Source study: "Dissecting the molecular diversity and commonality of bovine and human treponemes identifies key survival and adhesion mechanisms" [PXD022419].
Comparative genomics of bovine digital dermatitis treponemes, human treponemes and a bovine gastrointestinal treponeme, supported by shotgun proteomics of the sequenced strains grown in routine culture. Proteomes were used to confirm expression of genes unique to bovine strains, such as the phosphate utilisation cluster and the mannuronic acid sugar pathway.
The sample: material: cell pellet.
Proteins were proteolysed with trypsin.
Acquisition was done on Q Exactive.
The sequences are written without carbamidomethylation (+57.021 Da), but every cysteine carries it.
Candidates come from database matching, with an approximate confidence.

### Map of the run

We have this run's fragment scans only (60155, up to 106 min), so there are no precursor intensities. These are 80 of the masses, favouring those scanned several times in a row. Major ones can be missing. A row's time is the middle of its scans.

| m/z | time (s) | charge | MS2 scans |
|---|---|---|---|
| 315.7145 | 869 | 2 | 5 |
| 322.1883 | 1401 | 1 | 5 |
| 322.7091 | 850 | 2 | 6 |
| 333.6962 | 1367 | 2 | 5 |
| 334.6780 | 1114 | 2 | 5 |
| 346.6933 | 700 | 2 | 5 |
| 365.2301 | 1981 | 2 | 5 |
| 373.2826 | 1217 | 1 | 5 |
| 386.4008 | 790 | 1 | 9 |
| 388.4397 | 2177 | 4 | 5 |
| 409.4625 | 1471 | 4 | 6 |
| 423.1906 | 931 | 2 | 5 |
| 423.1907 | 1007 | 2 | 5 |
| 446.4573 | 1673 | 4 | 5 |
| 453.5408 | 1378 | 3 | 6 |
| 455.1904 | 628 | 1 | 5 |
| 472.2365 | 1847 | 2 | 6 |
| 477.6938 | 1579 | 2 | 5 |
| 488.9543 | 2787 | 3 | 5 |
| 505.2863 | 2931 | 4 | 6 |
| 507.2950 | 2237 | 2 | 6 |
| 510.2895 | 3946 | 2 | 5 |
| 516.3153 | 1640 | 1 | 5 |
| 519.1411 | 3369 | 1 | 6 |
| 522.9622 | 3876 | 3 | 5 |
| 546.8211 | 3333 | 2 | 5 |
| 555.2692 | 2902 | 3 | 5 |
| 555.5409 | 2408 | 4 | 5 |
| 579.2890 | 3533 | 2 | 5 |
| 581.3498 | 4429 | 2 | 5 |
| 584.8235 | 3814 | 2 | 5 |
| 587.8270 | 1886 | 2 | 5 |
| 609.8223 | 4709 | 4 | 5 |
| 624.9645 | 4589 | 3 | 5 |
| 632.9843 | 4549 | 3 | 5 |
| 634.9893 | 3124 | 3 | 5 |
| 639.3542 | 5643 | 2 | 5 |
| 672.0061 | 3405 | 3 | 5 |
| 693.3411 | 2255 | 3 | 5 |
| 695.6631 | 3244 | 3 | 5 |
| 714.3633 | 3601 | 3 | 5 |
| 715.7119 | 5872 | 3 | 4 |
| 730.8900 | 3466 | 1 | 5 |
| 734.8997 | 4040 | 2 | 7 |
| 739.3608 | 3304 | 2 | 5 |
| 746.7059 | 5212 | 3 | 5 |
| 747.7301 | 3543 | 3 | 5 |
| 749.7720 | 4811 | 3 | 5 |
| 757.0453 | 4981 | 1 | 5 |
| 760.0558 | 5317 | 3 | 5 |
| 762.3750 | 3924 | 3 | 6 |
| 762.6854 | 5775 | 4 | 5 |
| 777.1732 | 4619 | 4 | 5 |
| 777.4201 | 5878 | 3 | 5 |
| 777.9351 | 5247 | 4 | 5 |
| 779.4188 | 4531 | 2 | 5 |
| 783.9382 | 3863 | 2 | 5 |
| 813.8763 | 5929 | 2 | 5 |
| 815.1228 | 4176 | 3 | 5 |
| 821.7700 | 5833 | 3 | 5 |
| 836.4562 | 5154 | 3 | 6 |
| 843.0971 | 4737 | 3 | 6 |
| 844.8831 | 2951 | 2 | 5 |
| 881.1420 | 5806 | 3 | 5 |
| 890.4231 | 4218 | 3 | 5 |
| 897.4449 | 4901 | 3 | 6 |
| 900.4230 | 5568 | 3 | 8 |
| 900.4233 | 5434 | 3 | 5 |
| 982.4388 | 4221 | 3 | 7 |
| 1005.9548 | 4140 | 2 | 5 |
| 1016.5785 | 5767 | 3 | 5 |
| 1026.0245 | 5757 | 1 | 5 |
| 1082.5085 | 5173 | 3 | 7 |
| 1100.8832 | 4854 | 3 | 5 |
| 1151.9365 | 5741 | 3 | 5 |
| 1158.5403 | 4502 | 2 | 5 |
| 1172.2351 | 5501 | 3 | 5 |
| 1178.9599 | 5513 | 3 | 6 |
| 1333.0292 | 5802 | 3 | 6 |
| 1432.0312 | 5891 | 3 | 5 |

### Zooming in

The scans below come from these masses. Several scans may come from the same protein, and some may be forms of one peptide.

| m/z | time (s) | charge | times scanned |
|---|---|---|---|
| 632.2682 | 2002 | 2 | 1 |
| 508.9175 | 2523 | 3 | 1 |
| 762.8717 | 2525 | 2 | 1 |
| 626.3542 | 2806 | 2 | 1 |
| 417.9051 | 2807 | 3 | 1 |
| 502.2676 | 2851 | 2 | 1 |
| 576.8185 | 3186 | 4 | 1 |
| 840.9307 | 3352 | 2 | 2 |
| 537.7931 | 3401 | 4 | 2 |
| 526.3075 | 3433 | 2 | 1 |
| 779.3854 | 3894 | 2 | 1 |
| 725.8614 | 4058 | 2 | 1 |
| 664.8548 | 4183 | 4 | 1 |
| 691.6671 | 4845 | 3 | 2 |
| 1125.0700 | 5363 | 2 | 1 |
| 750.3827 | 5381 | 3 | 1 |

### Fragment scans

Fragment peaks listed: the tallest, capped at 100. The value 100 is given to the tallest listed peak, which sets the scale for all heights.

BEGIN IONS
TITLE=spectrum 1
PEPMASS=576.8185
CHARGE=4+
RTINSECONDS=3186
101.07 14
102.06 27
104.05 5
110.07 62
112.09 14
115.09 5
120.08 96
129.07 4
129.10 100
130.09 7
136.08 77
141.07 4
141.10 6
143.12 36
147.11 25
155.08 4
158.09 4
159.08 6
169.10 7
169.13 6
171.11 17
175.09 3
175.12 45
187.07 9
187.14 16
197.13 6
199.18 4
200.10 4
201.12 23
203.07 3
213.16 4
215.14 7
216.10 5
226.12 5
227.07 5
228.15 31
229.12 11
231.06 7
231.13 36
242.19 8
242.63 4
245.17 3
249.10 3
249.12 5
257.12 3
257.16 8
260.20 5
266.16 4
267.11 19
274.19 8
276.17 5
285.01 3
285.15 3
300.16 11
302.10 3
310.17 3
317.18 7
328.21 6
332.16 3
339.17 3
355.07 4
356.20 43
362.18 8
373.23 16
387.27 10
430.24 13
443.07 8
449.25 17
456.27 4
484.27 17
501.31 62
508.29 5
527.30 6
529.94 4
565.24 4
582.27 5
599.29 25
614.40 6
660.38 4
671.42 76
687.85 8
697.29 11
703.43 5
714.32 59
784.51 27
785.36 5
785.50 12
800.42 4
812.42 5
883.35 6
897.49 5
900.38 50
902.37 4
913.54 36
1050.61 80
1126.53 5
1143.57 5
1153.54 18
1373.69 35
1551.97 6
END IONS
First choice: RAQQDDADILKHELGINLVR
Certainty: very strong
Protein: Beta-galactosidase (lacZ, A0A0B7GXG2, Treponema phagedenis)
Interpreted peaks: 175.12 is y1, 274.19 is y2, 387.27 is y3, 501.31 is y4, 614.40 is y5, 671.42 is y6, 784.51 is y7, 913.54 is y8, 1050.61 is y9, 228.15 is b2, 356.20 is b3, 484.27 is b4, 242.63 is b4++, 599.29 is b5, 714.32 is b6, 785.36 is b7, 900.38 is b8, 1126.53 is b10, 158.09 is y1-NH3, 257.16 is y2-NH3, 339.17 is b3-NH3, 582.27 is b5-NH3, 697.29 is b6-NH3, 883.35 is b8-NH3, 1373.69 is b12-H2O, 687.85 is b12-NH3++, 328.21 is a3, 456.27 is a4, 143.12 is int(LG-CO), 159.08 is int(DA-CO), 171.11 is int(LG), 187.07 is int(DA), 200.10 is int(AQ), 201.12 is int(DI-CO), 203.07 is int(DD-CO), 213.16 is int(LV), 229.12 is int(DI), 231.06 is int(DD), 242.19 is int(LK), 249.10 is int(HE-H2O), 257.12 is int(QQ), 266.16 is int(KH), 267.11 is int(HE), 285.15 is int(GIN), 300.16 is int(ADI), 302.10 is int(DDA), 508.29 is int(LKHE), 101.07 is imm Q, 102.06 is imm E, 110.07 is imm H, 112.09 is imm R-NH3

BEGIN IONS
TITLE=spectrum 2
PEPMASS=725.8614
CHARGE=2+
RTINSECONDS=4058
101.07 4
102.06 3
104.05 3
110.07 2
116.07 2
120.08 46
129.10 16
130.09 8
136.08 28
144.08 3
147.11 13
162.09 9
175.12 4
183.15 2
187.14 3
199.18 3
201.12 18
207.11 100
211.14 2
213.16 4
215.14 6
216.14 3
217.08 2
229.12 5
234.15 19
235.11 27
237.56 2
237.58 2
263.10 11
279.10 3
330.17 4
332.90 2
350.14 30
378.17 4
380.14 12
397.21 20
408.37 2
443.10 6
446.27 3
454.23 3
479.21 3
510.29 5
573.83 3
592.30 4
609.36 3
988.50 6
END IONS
First choice: SFDITDYVLYSK
Certainty: very strong
Protein: Beta-galactosidase (lacZ, A0A0B7GXG2, Treponema phagedenis)
Interpreted peaks: 147.11 is y1, 234.15 is y2, 397.21 is y3, 510.29 is y4, 609.36 is y5, 988.50 is y8, 235.11 is b2, 350.14 is b3, 129.10 is y1-H2O, 130.09 is y1-NH3, 216.14 is y2-H2O, 207.11 is a2, 187.14 is int(IT-CO), 201.12 is int(DI-CO), 213.16 is int(VL), 215.14 is int(IT), 217.08 is int(TD), 229.12 is int(DI), 263.10 is int(FD), 279.10 is int(DY), 330.17 is int(DIT), 378.17 is int(DYV), 380.14 is int(TDY), 479.21 is int(TDYV), 120.08 is imm F, 136.08 is imm Y

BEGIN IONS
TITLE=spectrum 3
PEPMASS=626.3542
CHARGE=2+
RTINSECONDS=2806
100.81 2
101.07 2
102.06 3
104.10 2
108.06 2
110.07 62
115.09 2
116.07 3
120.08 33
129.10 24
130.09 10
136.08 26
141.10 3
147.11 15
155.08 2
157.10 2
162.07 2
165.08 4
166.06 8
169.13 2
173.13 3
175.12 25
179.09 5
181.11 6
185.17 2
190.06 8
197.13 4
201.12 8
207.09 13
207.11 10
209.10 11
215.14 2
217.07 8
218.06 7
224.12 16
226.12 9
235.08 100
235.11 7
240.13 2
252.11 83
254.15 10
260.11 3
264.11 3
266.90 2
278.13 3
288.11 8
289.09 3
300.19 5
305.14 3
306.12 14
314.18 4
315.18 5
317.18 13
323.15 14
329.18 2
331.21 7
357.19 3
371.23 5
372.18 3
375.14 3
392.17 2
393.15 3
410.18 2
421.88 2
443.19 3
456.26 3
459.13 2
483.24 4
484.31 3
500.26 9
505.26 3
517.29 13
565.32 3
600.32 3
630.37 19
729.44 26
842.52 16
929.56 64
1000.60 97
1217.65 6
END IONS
First choice: NHASIVLWGVR
Certainty: very strong
Protein: Beta-galactosidase (lacZ, A0A0B7GXG2, Treponema phagedenis)
Interpreted peaks: 175.12 is y1, 331.21 is y3, 517.29 is y4, 630.37 is y5, 729.44 is y6, 842.52 is y7, 929.56 is y8, 1000.60 is y9, 252.11 is b2, 323.15 is b3, 410.18 is b4, 314.18 is y3-NH3, 500.26 is y4-NH3, 235.08 is b2-NH3, 305.14 is b3-H2O, 306.12 is b3-NH3, 392.17 is b4-H2O, 393.15 is b4-NH3, 505.26 is b5-H2O, 224.12 is a2, 129.10 is int(GV-CO), 157.10 is int(GV), 173.13 is int(SI-CO), 181.11 is int(HA-CO), 201.12 is int(SI), 209.10 is int(HA), 300.19 is int(SIV), 357.19 is int(LWG), 371.23 is int(ASIV), 456.26 is int(VLWG), 110.07 is imm H

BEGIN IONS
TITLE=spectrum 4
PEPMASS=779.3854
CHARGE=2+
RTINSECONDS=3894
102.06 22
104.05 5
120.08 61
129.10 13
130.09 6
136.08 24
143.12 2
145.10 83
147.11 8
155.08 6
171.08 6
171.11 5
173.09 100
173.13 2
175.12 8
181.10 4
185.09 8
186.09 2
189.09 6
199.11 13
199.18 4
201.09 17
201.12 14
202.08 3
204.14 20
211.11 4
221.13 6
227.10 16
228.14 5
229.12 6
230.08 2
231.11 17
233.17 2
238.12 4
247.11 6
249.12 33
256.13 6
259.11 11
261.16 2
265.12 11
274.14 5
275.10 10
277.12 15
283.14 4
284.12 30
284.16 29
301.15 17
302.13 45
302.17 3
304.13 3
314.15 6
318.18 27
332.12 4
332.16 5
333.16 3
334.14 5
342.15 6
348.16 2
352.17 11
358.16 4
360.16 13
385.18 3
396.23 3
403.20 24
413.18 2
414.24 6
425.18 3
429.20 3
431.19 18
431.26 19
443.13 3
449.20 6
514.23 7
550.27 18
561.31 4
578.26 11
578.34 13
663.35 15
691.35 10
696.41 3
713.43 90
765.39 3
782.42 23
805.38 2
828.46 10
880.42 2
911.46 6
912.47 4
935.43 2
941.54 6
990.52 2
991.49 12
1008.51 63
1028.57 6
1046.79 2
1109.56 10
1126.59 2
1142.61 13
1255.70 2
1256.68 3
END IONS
First choice: TAEFTPEGFFLNGK
Certainty: very strong
Protein: Beta-galactosidase (lacZ, A0A0B7GXG2, Treponema phagedenis)
Interpreted peaks: 147.11 is y1, 204.14 is y2, 318.18 is y3, 431.26 is y4, 578.34 is y5, 782.42 is y7, 911.46 is y8, 1008.51 is y9, 1109.56 is y10, 173.09 is b2, 302.13 is b3, 449.20 is b4, 129.10 is y1-H2O, 130.09 is y1-NH3, 301.15 is y3-NH3, 414.24 is y4-NH3, 561.31 is y5-NH3, 765.39 is y7-NH3, 990.52 is y9-H2O, 991.49 is y9-NH3, 155.08 is b2-H2O, 284.12 is b3-H2O, 431.19 is b4-H2O, 145.10 is a2, 274.14 is a3, 171.11 is int(TP-CO), 181.10 is int(TP-H2O), 199.11 is int(TP), 201.09 is int(AE), 221.13 is int(FT-CO), 227.10 is int(PE), 228.14 is int(LN), 231.11 is int(FT-H2O), 233.17 is int(FL-CO), 249.12 is int(FT), 259.11 is int(EF-H2O), 261.16 is int(FL), 277.12 is int(EF), 334.14 is int(EGF), 348.16 is int(AEF), 352.17 is int(GFF), 385.18 is int(TPEG), 578.26 is int(PEGFF), 691.35 is int(PEGFFL), 102.06 is imm E, 120.08 is imm F
Further peaks fit a co-eluting peptide: STLLNSLDPTLNLR (2+), giving 175.12 is y1, 189.09 is b2, 302.17 is b3, 713.43 is y6, 828.46 is y7, 941.54 is y8, 1255.70 is y11

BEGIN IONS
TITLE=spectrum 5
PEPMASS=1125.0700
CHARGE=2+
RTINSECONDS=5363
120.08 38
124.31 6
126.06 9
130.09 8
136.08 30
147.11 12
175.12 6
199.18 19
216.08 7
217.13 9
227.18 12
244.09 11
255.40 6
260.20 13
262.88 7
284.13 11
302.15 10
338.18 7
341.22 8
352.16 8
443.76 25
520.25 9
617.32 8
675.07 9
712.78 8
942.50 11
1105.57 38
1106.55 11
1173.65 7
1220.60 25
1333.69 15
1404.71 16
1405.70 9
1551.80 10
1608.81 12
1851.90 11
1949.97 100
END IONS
First choice: ADIPPFGFAIDYLTYGGIYR
Certainty: very strong
Protein: Beta-galactosidase (lacZ, A0A0B7GXG2, Treponema phagedenis)
Interpreted peaks: 175.12 is y1, 338.18 is y2, 942.50 is y8, 1105.57 is y9, 1220.60 is y10, 1333.69 is y11, 1404.71 is y12, 1551.80 is y13, 1608.81 is y14, 1949.97 is y17, 302.15 is int(PFG), 520.25 is int(PFGFA), 120.08 is imm F, 136.08 is imm Y

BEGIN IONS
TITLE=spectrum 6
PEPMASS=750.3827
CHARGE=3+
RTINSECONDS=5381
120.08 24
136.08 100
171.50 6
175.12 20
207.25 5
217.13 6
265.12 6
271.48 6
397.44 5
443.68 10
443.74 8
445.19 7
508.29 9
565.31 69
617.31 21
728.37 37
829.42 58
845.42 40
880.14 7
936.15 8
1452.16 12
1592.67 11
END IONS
First choice: ADIPPFGFAIDYLTYGGIYR
Certainty: strong
Protein: Beta-galactosidase (lacZ, A0A0B7GXG2, Treponema phagedenis)
Interpreted peaks: 175.12 is y1, 508.29 is y4, 565.31 is y5, 728.37 is y6, 829.42 is y7, 845.42 is b8, 265.12 is int(TY), 617.31 is int(PPFGFA), 120.08 is imm F, 136.08 is imm Y

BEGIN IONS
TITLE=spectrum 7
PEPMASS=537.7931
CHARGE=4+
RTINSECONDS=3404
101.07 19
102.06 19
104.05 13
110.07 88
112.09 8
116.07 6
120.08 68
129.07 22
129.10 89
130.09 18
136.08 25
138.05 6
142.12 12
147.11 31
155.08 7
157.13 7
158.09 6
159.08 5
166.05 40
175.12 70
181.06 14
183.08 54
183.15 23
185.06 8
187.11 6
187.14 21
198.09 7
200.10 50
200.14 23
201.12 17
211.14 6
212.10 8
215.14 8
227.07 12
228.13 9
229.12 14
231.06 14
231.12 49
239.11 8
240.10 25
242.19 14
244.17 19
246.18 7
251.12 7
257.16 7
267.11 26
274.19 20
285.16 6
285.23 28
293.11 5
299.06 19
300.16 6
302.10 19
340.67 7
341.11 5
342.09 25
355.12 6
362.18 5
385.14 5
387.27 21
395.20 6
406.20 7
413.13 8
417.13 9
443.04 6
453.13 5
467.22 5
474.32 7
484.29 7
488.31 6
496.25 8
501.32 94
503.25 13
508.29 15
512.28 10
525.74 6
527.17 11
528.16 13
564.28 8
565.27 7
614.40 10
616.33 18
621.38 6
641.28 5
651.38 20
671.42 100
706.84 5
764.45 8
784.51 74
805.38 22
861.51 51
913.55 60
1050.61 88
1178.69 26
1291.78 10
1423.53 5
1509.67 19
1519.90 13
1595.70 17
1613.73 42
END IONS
Relative to scan 1, the neutral mass is about 156.10 Da lighter. The peaks in common include that scan's y2, y3, y4, y5, y6, y7, y8 and y9. Shifted by that mass: scan 1's b3 to 200.10 (b2 here).
First choice: AQQDDADILKHELGINLVR
Certainty: very strong
Protein: Beta-galactosidase (lacZ, A0A0B7GXG2, Treponema phagedenis)
Interpreted peaks: 175.12 is y1, 274.19 is y2, 387.27 is y3, 501.32 is y4, 614.40 is y5, 671.42 is y6, 784.51 is y7, 913.55 is y8, 1050.61 is y9, 1178.69 is y10, 1291.78 is y11, 1519.90 is y13, 200.10 is b2, 158.09 is y1-NH3, 257.16 is y2-NH3, 484.29 is y4-NH3, 183.08 is b2-NH3, 285.16 is int(GIN), 300.16 is int(ADI), 302.10 is int(DDA), 395.20 is int(KHE), 417.13 is int(DDAD), 508.29 is int(LKHE), 101.07 is imm Q, 102.06 is imm E, 110.07 is imm H, 112.09 is imm R-NH3

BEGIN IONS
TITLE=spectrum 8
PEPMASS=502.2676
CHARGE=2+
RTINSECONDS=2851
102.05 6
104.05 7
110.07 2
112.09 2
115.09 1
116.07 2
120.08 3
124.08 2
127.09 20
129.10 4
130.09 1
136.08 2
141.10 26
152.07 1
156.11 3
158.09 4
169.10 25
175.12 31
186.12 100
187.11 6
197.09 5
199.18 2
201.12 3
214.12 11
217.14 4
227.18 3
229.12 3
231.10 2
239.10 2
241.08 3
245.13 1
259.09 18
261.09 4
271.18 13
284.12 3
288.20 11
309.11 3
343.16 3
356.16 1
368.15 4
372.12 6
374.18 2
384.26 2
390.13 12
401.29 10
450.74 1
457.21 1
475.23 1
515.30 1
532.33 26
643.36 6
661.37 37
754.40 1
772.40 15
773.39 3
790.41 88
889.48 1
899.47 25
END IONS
First choice: NVEEMILR
Certainty: very strong
Protein: Beta-galactosidase (lacZ, A0A0B7GXG2, Treponema phagedenis)
Interpreted peaks: 175.12 is y1, 288.20 is y2, 401.29 is y3, 532.33 is y4, 661.37 is y5, 790.41 is y6, 889.48 is y7, 214.12 is b2, 343.16 is b3, 158.09 is y1-NH3, 271.18 is y2-NH3, 384.26 is y3-NH3, 515.30 is y4-NH3, 643.36 is y5-H2O, 772.40 is y6-H2O, 773.39 is y6-NH3, 197.09 is b2-NH3, 186.12 is a2, 199.18 is int(IL-CO), 201.12 is int(VE-CO), 217.14 is int(MI-CO), 227.18 is int(IL), 229.12 is int(VE), 231.10 is int(EE-CO), 241.08 is int(EE-H2O), 245.13 is int(MI), 259.09 is int(EE), 261.09 is int(EM), 356.16 is int(EMI-H2O), 372.12 is int(EEM-H2O), 374.18 is int(EMI), 390.13 is int(EEM), 102.05 is imm E, 104.05 is imm M, 112.09 is imm R-NH3

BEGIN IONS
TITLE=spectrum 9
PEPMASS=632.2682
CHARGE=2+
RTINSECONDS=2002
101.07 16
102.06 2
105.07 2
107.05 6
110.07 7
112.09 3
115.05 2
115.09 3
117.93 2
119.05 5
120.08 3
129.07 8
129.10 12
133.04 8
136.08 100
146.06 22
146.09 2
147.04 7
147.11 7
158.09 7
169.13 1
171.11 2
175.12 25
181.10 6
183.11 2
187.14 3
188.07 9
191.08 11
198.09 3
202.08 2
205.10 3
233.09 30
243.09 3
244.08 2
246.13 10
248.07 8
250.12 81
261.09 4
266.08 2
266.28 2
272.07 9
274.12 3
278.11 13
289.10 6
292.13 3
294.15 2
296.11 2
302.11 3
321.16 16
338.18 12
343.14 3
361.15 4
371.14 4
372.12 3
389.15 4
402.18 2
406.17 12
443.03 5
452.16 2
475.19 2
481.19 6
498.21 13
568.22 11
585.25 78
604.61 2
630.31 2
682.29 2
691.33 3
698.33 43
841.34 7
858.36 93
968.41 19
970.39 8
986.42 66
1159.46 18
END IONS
First choice: NYQCISCYR
Certainty: very strong
Protein: Beta-galactosidase (lacZ, A0A0B7GXG2, Treponema phagedenis)
Interpreted peaks: 175.12 is y1, 338.18 is y2, 498.21 is y3, 585.25 is y4, 698.33 is y5, 858.36 is y6, 986.42 is y7, 278.11 is b2, 406.17 is b3, 158.09 is y1-NH3, 321.16 is y2-NH3, 481.19 is y3-NH3, 568.22 is y4-NH3, 841.34 is y6-NH3, 968.41 is y7-H2O, 261.09 is b2-NH3, 389.15 is b3-NH3, 250.12 is a2, 246.13 is int(CI-CO), 248.07 is int(SC), 274.12 is int(CI), 289.10 is int(QC), 292.13 is int(YQ), 343.14 is int(CIS-H2O), 361.15 is int(CIS), 452.16 is int(YQC), 101.07 is imm Q, 112.09 is imm R-NH3, 133.04 is imm C(cam), 136.08 is imm Y

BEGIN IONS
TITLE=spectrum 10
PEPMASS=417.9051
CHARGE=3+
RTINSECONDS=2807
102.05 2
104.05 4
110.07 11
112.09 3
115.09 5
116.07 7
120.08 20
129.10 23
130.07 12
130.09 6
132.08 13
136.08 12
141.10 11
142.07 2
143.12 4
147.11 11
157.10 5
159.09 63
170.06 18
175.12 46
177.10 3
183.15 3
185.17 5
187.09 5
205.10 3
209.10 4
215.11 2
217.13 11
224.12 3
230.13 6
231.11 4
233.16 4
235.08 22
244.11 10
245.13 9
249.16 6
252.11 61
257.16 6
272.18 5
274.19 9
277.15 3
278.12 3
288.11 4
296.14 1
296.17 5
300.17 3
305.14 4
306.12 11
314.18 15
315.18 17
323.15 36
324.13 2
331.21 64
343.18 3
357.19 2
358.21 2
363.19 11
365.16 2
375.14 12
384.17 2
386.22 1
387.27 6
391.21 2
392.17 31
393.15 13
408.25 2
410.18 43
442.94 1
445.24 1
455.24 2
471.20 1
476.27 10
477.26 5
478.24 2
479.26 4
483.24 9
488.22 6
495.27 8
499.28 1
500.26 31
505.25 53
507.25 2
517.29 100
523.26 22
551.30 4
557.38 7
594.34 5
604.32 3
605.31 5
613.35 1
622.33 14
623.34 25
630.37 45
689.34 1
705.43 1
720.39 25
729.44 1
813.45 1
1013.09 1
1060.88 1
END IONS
Same neutral mass as scan 3, at another charge and at about the same time. The peaks in common include scan 3's b2, b3, b4, y1, y3, y4, y5 and y6.
First choice: NHASIVLWGVR
Certainty: very strong
Protein: Beta-galactosidase (lacZ, A0A0B7GXG2, Treponema phagedenis)
Interpreted peaks: 175.12 is y1, 274.19 is y2, 331.21 is y3, 517.29 is y4, 630.37 is y5, 729.44 is y6, 252.11 is b2, 323.15 is b3, 410.18 is b4, 523.26 is b5, 622.33 is b6, 257.16 is y2-NH3, 314.18 is y3-NH3, 499.28 is y4-H2O, 500.26 is y4-NH3, 613.35 is y5-NH3, 235.08 is b2-NH3, 305.14 is b3-H2O, 306.12 is b3-NH3, 392.17 is b4-H2O, 393.15 is b4-NH3, 505.25 is b5-H2O, 604.32 is b6-H2O, 224.12 is a2, 495.27 is a5, 594.34 is a6, 129.10 is int(GV-CO), 157.10 is int(GV), 209.10 is int(HA), 244.11 is int(WG), 272.18 is int(LW-CO), 278.12 is int(HAS-H2O), 296.14 is int(HAS), 300.17 is int(LW), 343.18 is int(WGV), 357.19 is int(LWG), 110.07 is imm H, 112.09 is imm R-NH3, 159.09 is imm W

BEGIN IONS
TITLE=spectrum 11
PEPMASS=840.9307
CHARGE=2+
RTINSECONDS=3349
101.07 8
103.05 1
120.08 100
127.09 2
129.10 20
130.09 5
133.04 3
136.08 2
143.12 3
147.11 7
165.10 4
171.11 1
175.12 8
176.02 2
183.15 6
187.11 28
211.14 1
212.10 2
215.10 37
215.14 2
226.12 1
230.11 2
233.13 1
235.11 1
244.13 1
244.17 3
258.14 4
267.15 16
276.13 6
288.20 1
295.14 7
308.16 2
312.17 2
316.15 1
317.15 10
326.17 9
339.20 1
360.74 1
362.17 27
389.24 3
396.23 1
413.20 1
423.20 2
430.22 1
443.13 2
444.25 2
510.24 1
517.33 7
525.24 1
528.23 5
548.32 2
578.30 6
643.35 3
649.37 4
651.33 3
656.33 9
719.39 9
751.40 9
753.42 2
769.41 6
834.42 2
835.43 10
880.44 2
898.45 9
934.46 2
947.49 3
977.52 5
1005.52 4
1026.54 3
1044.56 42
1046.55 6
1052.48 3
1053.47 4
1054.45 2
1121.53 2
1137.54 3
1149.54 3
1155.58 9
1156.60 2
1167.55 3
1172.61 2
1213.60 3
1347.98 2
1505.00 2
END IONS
First choice: DVFFQPLDSDKLEK
Certainty: very strong
Protein: Beta-galactosidase (lacZ, A0A0B7GXG2, Treponema phagedenis)
Interpreted peaks: 147.11 is y1, 389.24 is y3, 517.33 is y4, 719.39 is y6, 834.42 is y7, 1044.56 is y9, 1172.61 is y10, 215.10 is b2, 362.17 is b3, 129.10 is y1-H2O, 130.09 is y1-NH3, 258.14 is y2-H2O, 1026.54 is y9-H2O, 1155.58 is y10-NH3, 578.30 is y10-NH3++, 187.11 is a2, 183.15 is int(PL-CO), 211.14 is int(PL), 226.12 is int(QP), 244.13 is int(DK), 267.15 is int(FF-CO), 276.13 is int(FQ), 295.14 is int(FF), 326.17 is int(PLD), 339.20 is int(QPL), 413.20 is int(PLDS), 423.20 is int(FFQ), 444.25 is int(SDKL), 528.23 is int(PLDSD), 656.33 is int(PLDSDK), 101.07 is imm Q, 120.08 is imm F

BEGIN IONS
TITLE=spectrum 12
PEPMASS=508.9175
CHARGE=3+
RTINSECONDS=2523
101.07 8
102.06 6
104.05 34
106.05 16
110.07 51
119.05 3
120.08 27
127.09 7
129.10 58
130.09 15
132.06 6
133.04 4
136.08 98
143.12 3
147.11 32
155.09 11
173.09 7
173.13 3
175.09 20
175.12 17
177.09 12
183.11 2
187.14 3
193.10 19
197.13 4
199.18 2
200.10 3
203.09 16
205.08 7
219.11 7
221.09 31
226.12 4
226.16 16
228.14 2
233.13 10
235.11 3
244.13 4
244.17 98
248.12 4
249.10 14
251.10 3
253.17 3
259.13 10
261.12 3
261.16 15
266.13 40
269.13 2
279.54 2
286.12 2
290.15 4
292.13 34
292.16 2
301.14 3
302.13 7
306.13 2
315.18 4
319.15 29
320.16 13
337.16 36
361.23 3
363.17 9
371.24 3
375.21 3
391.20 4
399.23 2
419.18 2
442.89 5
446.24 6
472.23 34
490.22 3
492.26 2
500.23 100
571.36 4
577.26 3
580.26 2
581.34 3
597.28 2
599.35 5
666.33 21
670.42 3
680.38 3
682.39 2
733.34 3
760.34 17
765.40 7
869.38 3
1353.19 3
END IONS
First choice: HQAYPYVGYAMPK
Certainty: very strong
Protein: Beta-galactosidase (lacZ, A0A0B7GXG2, Treponema phagedenis)
Interpreted peaks: 147.11 is y1, 244.17 is y2, 375.21 is y3, 446.24 is y4, 666.33 is y6, 765.40 is y7, 266.13 is b2, 337.16 is b3, 500.23 is b4, 597.28 is b5, 760.34 is b6, 129.10 is y1-H2O, 130.09 is y1-NH3, 226.16 is y2-H2O, 248.12 is b2-H2O, 249.10 is b2-NH3, 319.15 is b3-H2O, 580.26 is b5-NH3, 472.23 is a4, 175.09 is int(AM-CO), 193.10 is int(GY-CO), 200.10 is int(QA), 203.09 is int(AM), 221.09 is int(GY), 233.13 is int(YP-CO), 235.11 is int(AY), 261.12 is int(YP), 292.13 is int(GYA), 320.16 is int(YVG), 363.17 is int(QAY), 391.20 is int(VGYA), 101.07 is imm Q, 104.05 is imm M, 110.07 is imm H, 136.08 is imm Y

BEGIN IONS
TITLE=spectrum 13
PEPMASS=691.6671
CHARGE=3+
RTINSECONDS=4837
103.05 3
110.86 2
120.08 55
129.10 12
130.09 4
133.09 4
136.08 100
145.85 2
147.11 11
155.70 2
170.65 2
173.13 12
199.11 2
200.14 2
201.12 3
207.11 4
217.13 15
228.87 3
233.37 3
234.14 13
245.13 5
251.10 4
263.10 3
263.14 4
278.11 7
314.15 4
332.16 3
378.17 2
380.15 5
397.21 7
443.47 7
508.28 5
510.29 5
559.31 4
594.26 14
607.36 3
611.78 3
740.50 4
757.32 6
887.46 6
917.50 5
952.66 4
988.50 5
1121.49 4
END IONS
Against scan 2, this peptide measures about 622.27 Da heavier. The peaks in common include scan 2's y1, y2, y3, y4 and y8.
First choice: GGYTPFSFDITDYVLYSK
Certainty: strong
Protein: Beta-galactosidase (lacZ, A0A0B7GXG2, Treponema phagedenis)
Interpreted peaks: 147.11 is y1, 234.14 is y2, 397.21 is y3, 199.11 is y3++, 510.29 is y4, 988.50 is y8, 278.11 is b3, 129.10 is y1-H2O, 130.09 is y1-NH3, 217.13 is int(PF-CO), 245.13 is int(PF), 251.10 is int(YS), 263.10 is int(FD), 263.14 is int(YV), 314.15 is int(PFS-H2O), 332.16 is int(PFS), 378.17 is int(DYV), 380.15 is int(TDY), 594.26 is int(PFSFD), 120.08 is imm F, 136.08 is imm Y

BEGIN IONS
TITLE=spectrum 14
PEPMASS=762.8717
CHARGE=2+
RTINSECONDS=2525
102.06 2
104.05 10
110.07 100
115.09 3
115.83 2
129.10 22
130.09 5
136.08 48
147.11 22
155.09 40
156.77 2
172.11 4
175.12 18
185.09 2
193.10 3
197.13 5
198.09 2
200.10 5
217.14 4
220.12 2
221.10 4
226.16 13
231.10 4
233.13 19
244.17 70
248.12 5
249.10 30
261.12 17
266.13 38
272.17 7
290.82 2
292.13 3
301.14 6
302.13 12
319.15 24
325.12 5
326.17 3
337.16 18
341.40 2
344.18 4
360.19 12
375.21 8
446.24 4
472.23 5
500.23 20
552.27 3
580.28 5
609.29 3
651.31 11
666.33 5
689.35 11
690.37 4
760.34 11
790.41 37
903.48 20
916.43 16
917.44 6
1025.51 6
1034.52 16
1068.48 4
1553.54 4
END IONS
Same neutral mass as scan 12, in a different charge state and at about the same time. Shared peaks include that scan's b3, b4, b6, y1, y2, y3, y4 and y6.
First choice: HQAYPYVGYAMPK
Certainty: very strong
Protein: Beta-galactosidase (lacZ, A0A0B7GXG2, Treponema phagedenis)
Interpreted peaks: 147.11 is y1, 244.17 is y2, 375.21 is y3, 446.24 is y4, 666.33 is y6, 1025.51 is y9, 266.13 is b2, 337.16 is b3, 500.23 is b4, 760.34 is b6, 916.43 is b8, 129.10 is y1-H2O, 130.09 is y1-NH3, 226.16 is y2-H2O, 248.12 is b2-H2O, 249.10 is b2-NH3, 319.15 is b3-H2O, 472.23 is a4, 172.11 is int(QA-CO), 200.10 is int(QA), 233.13 is int(YP-CO), 261.12 is int(YP), 292.13 is int(GYA), 360.19 is int(PYV), 580.28 is int(PYVGY), 651.31 is int(PYVGYA), 104.05 is imm M, 110.07 is imm H, 136.08 is imm Y

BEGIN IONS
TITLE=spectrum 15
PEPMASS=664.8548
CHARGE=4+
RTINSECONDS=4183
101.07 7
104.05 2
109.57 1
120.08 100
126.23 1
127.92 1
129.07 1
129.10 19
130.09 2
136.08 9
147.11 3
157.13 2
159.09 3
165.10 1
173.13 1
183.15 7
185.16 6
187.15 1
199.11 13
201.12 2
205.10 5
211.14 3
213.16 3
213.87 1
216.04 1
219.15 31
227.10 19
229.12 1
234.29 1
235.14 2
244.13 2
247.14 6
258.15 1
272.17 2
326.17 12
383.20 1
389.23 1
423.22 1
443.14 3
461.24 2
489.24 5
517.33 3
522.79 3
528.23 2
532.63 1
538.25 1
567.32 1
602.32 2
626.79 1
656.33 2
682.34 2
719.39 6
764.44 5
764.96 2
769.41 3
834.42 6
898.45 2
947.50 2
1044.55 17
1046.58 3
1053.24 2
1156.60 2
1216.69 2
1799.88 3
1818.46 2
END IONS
Relative to scan 11, this peptide measures about 975.54 Da heavier. The peaks in common include scan 11's y1, y3, y4, y6, y7 and y9.
First choice: FVPEVYIKDVFFQPLDSDKLEK
Certainty: strong
Protein: Beta-galactosidase (lacZ, A0A0B7GXG2, Treponema phagedenis)
Interpreted peaks: 147.11 is y1, 389.23 is y3, 517.33 is y4, 719.39 is y6, 834.42 is y7, 947.50 is y8, 1044.55 is y9, 522.79 is y9++, 247.14 is b2, 129.10 is y1-H2O, 130.09 is y1-NH3, 258.15 is y2-H2O, 219.15 is a2, 183.15 is int(PL-CO), 199.11 is int(PE-CO), 201.12 is int(EV-CO), 211.14 is int(PL), 227.10 is int(PE), 229.12 is int(EV), 244.13 is int(KD), 326.17 is int(VPE), 489.24 is int(PEVY), 528.23 is int(PLDSD), 602.32 is int(PEVYI), 101.07 is imm Q, 120.08 is imm F, 136.08 is imm Y

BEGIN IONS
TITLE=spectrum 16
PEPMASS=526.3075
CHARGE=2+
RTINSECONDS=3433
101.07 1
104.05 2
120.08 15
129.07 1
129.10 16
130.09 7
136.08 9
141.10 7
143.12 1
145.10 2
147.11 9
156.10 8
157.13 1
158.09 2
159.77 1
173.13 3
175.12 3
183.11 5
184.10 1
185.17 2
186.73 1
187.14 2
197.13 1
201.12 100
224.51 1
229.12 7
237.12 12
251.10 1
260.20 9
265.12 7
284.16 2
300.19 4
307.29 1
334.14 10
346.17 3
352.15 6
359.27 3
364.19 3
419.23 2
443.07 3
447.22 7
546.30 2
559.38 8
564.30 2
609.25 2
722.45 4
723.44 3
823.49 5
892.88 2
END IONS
First choice: DITYSLVLK
Certainty: very strong
Protein: Beta-galactosidase (lacZ, A0A0B7GXG2, Treponema phagedenis)
Interpreted peaks: 147.11 is y1, 260.20 is y2, 359.27 is y3, 559.38 is y5, 722.45 is y6, 823.49 is y7, 229.12 is b2, 129.10 is y1-H2O, 130.09 is y1-NH3, 201.12 is a2, 237.12 is int(TY-CO), 251.10 is int(YS), 265.12 is int(TY), 300.19 is int(SLV), 334.14 is int(TYS-H2O), 346.17 is int(YSL-H2O), 352.15 is int(TYS), 364.19 is int(YSL), 136.08 is imm Y

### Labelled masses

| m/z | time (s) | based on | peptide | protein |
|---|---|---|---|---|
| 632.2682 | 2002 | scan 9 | NYQCISCYR | lacZ |
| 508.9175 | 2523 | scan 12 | HQAYPYVGYAMPK | lacZ |
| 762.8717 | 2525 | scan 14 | HQAYPYVGYAMPK | lacZ |
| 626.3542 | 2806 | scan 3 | NHASIVLWGVR | lacZ |
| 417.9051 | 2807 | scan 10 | NHASIVLWGVR | lacZ |
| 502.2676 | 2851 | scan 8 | NVEEMILR | lacZ |
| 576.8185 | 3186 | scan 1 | RAQQDDADILKHELGINLVR | lacZ |
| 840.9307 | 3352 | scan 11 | DVFFQPLDSDKLEK | lacZ |
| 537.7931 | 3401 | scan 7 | AQQDDADILKHELGINLVR | lacZ |
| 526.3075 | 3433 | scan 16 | DITYSLVLK | lacZ |
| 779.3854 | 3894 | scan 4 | TAEFTPEGFFLNGK | lacZ |
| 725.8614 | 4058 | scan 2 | SFDITDYVLYSK | lacZ |
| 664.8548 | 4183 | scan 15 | FVPEVYIKDVFFQPLDSDKLEK | lacZ |
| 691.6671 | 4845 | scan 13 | GGYTPFSFDITDYVLYSK | lacZ |
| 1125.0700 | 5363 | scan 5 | ADIPPFGFAIDYLTYGGIYR | lacZ |
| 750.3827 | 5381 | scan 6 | ADIPPFGFAIDYLTYGGIYR | lacZ |

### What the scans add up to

- Scans 1, 2, 3, 4, 5, 6, 7, 8, 9, 10, 11, 12, 13, 14, 15 and 16: 13 peptides of Beta-galactosidase (lacZ, A0A0B7GXG2, Treponema phagedenis). These scans cover residues 53-61, 100-117, 135-154, 160-181, 198-206, 275-288, 298-330, 373-380 and 383-393 of its 755 residues.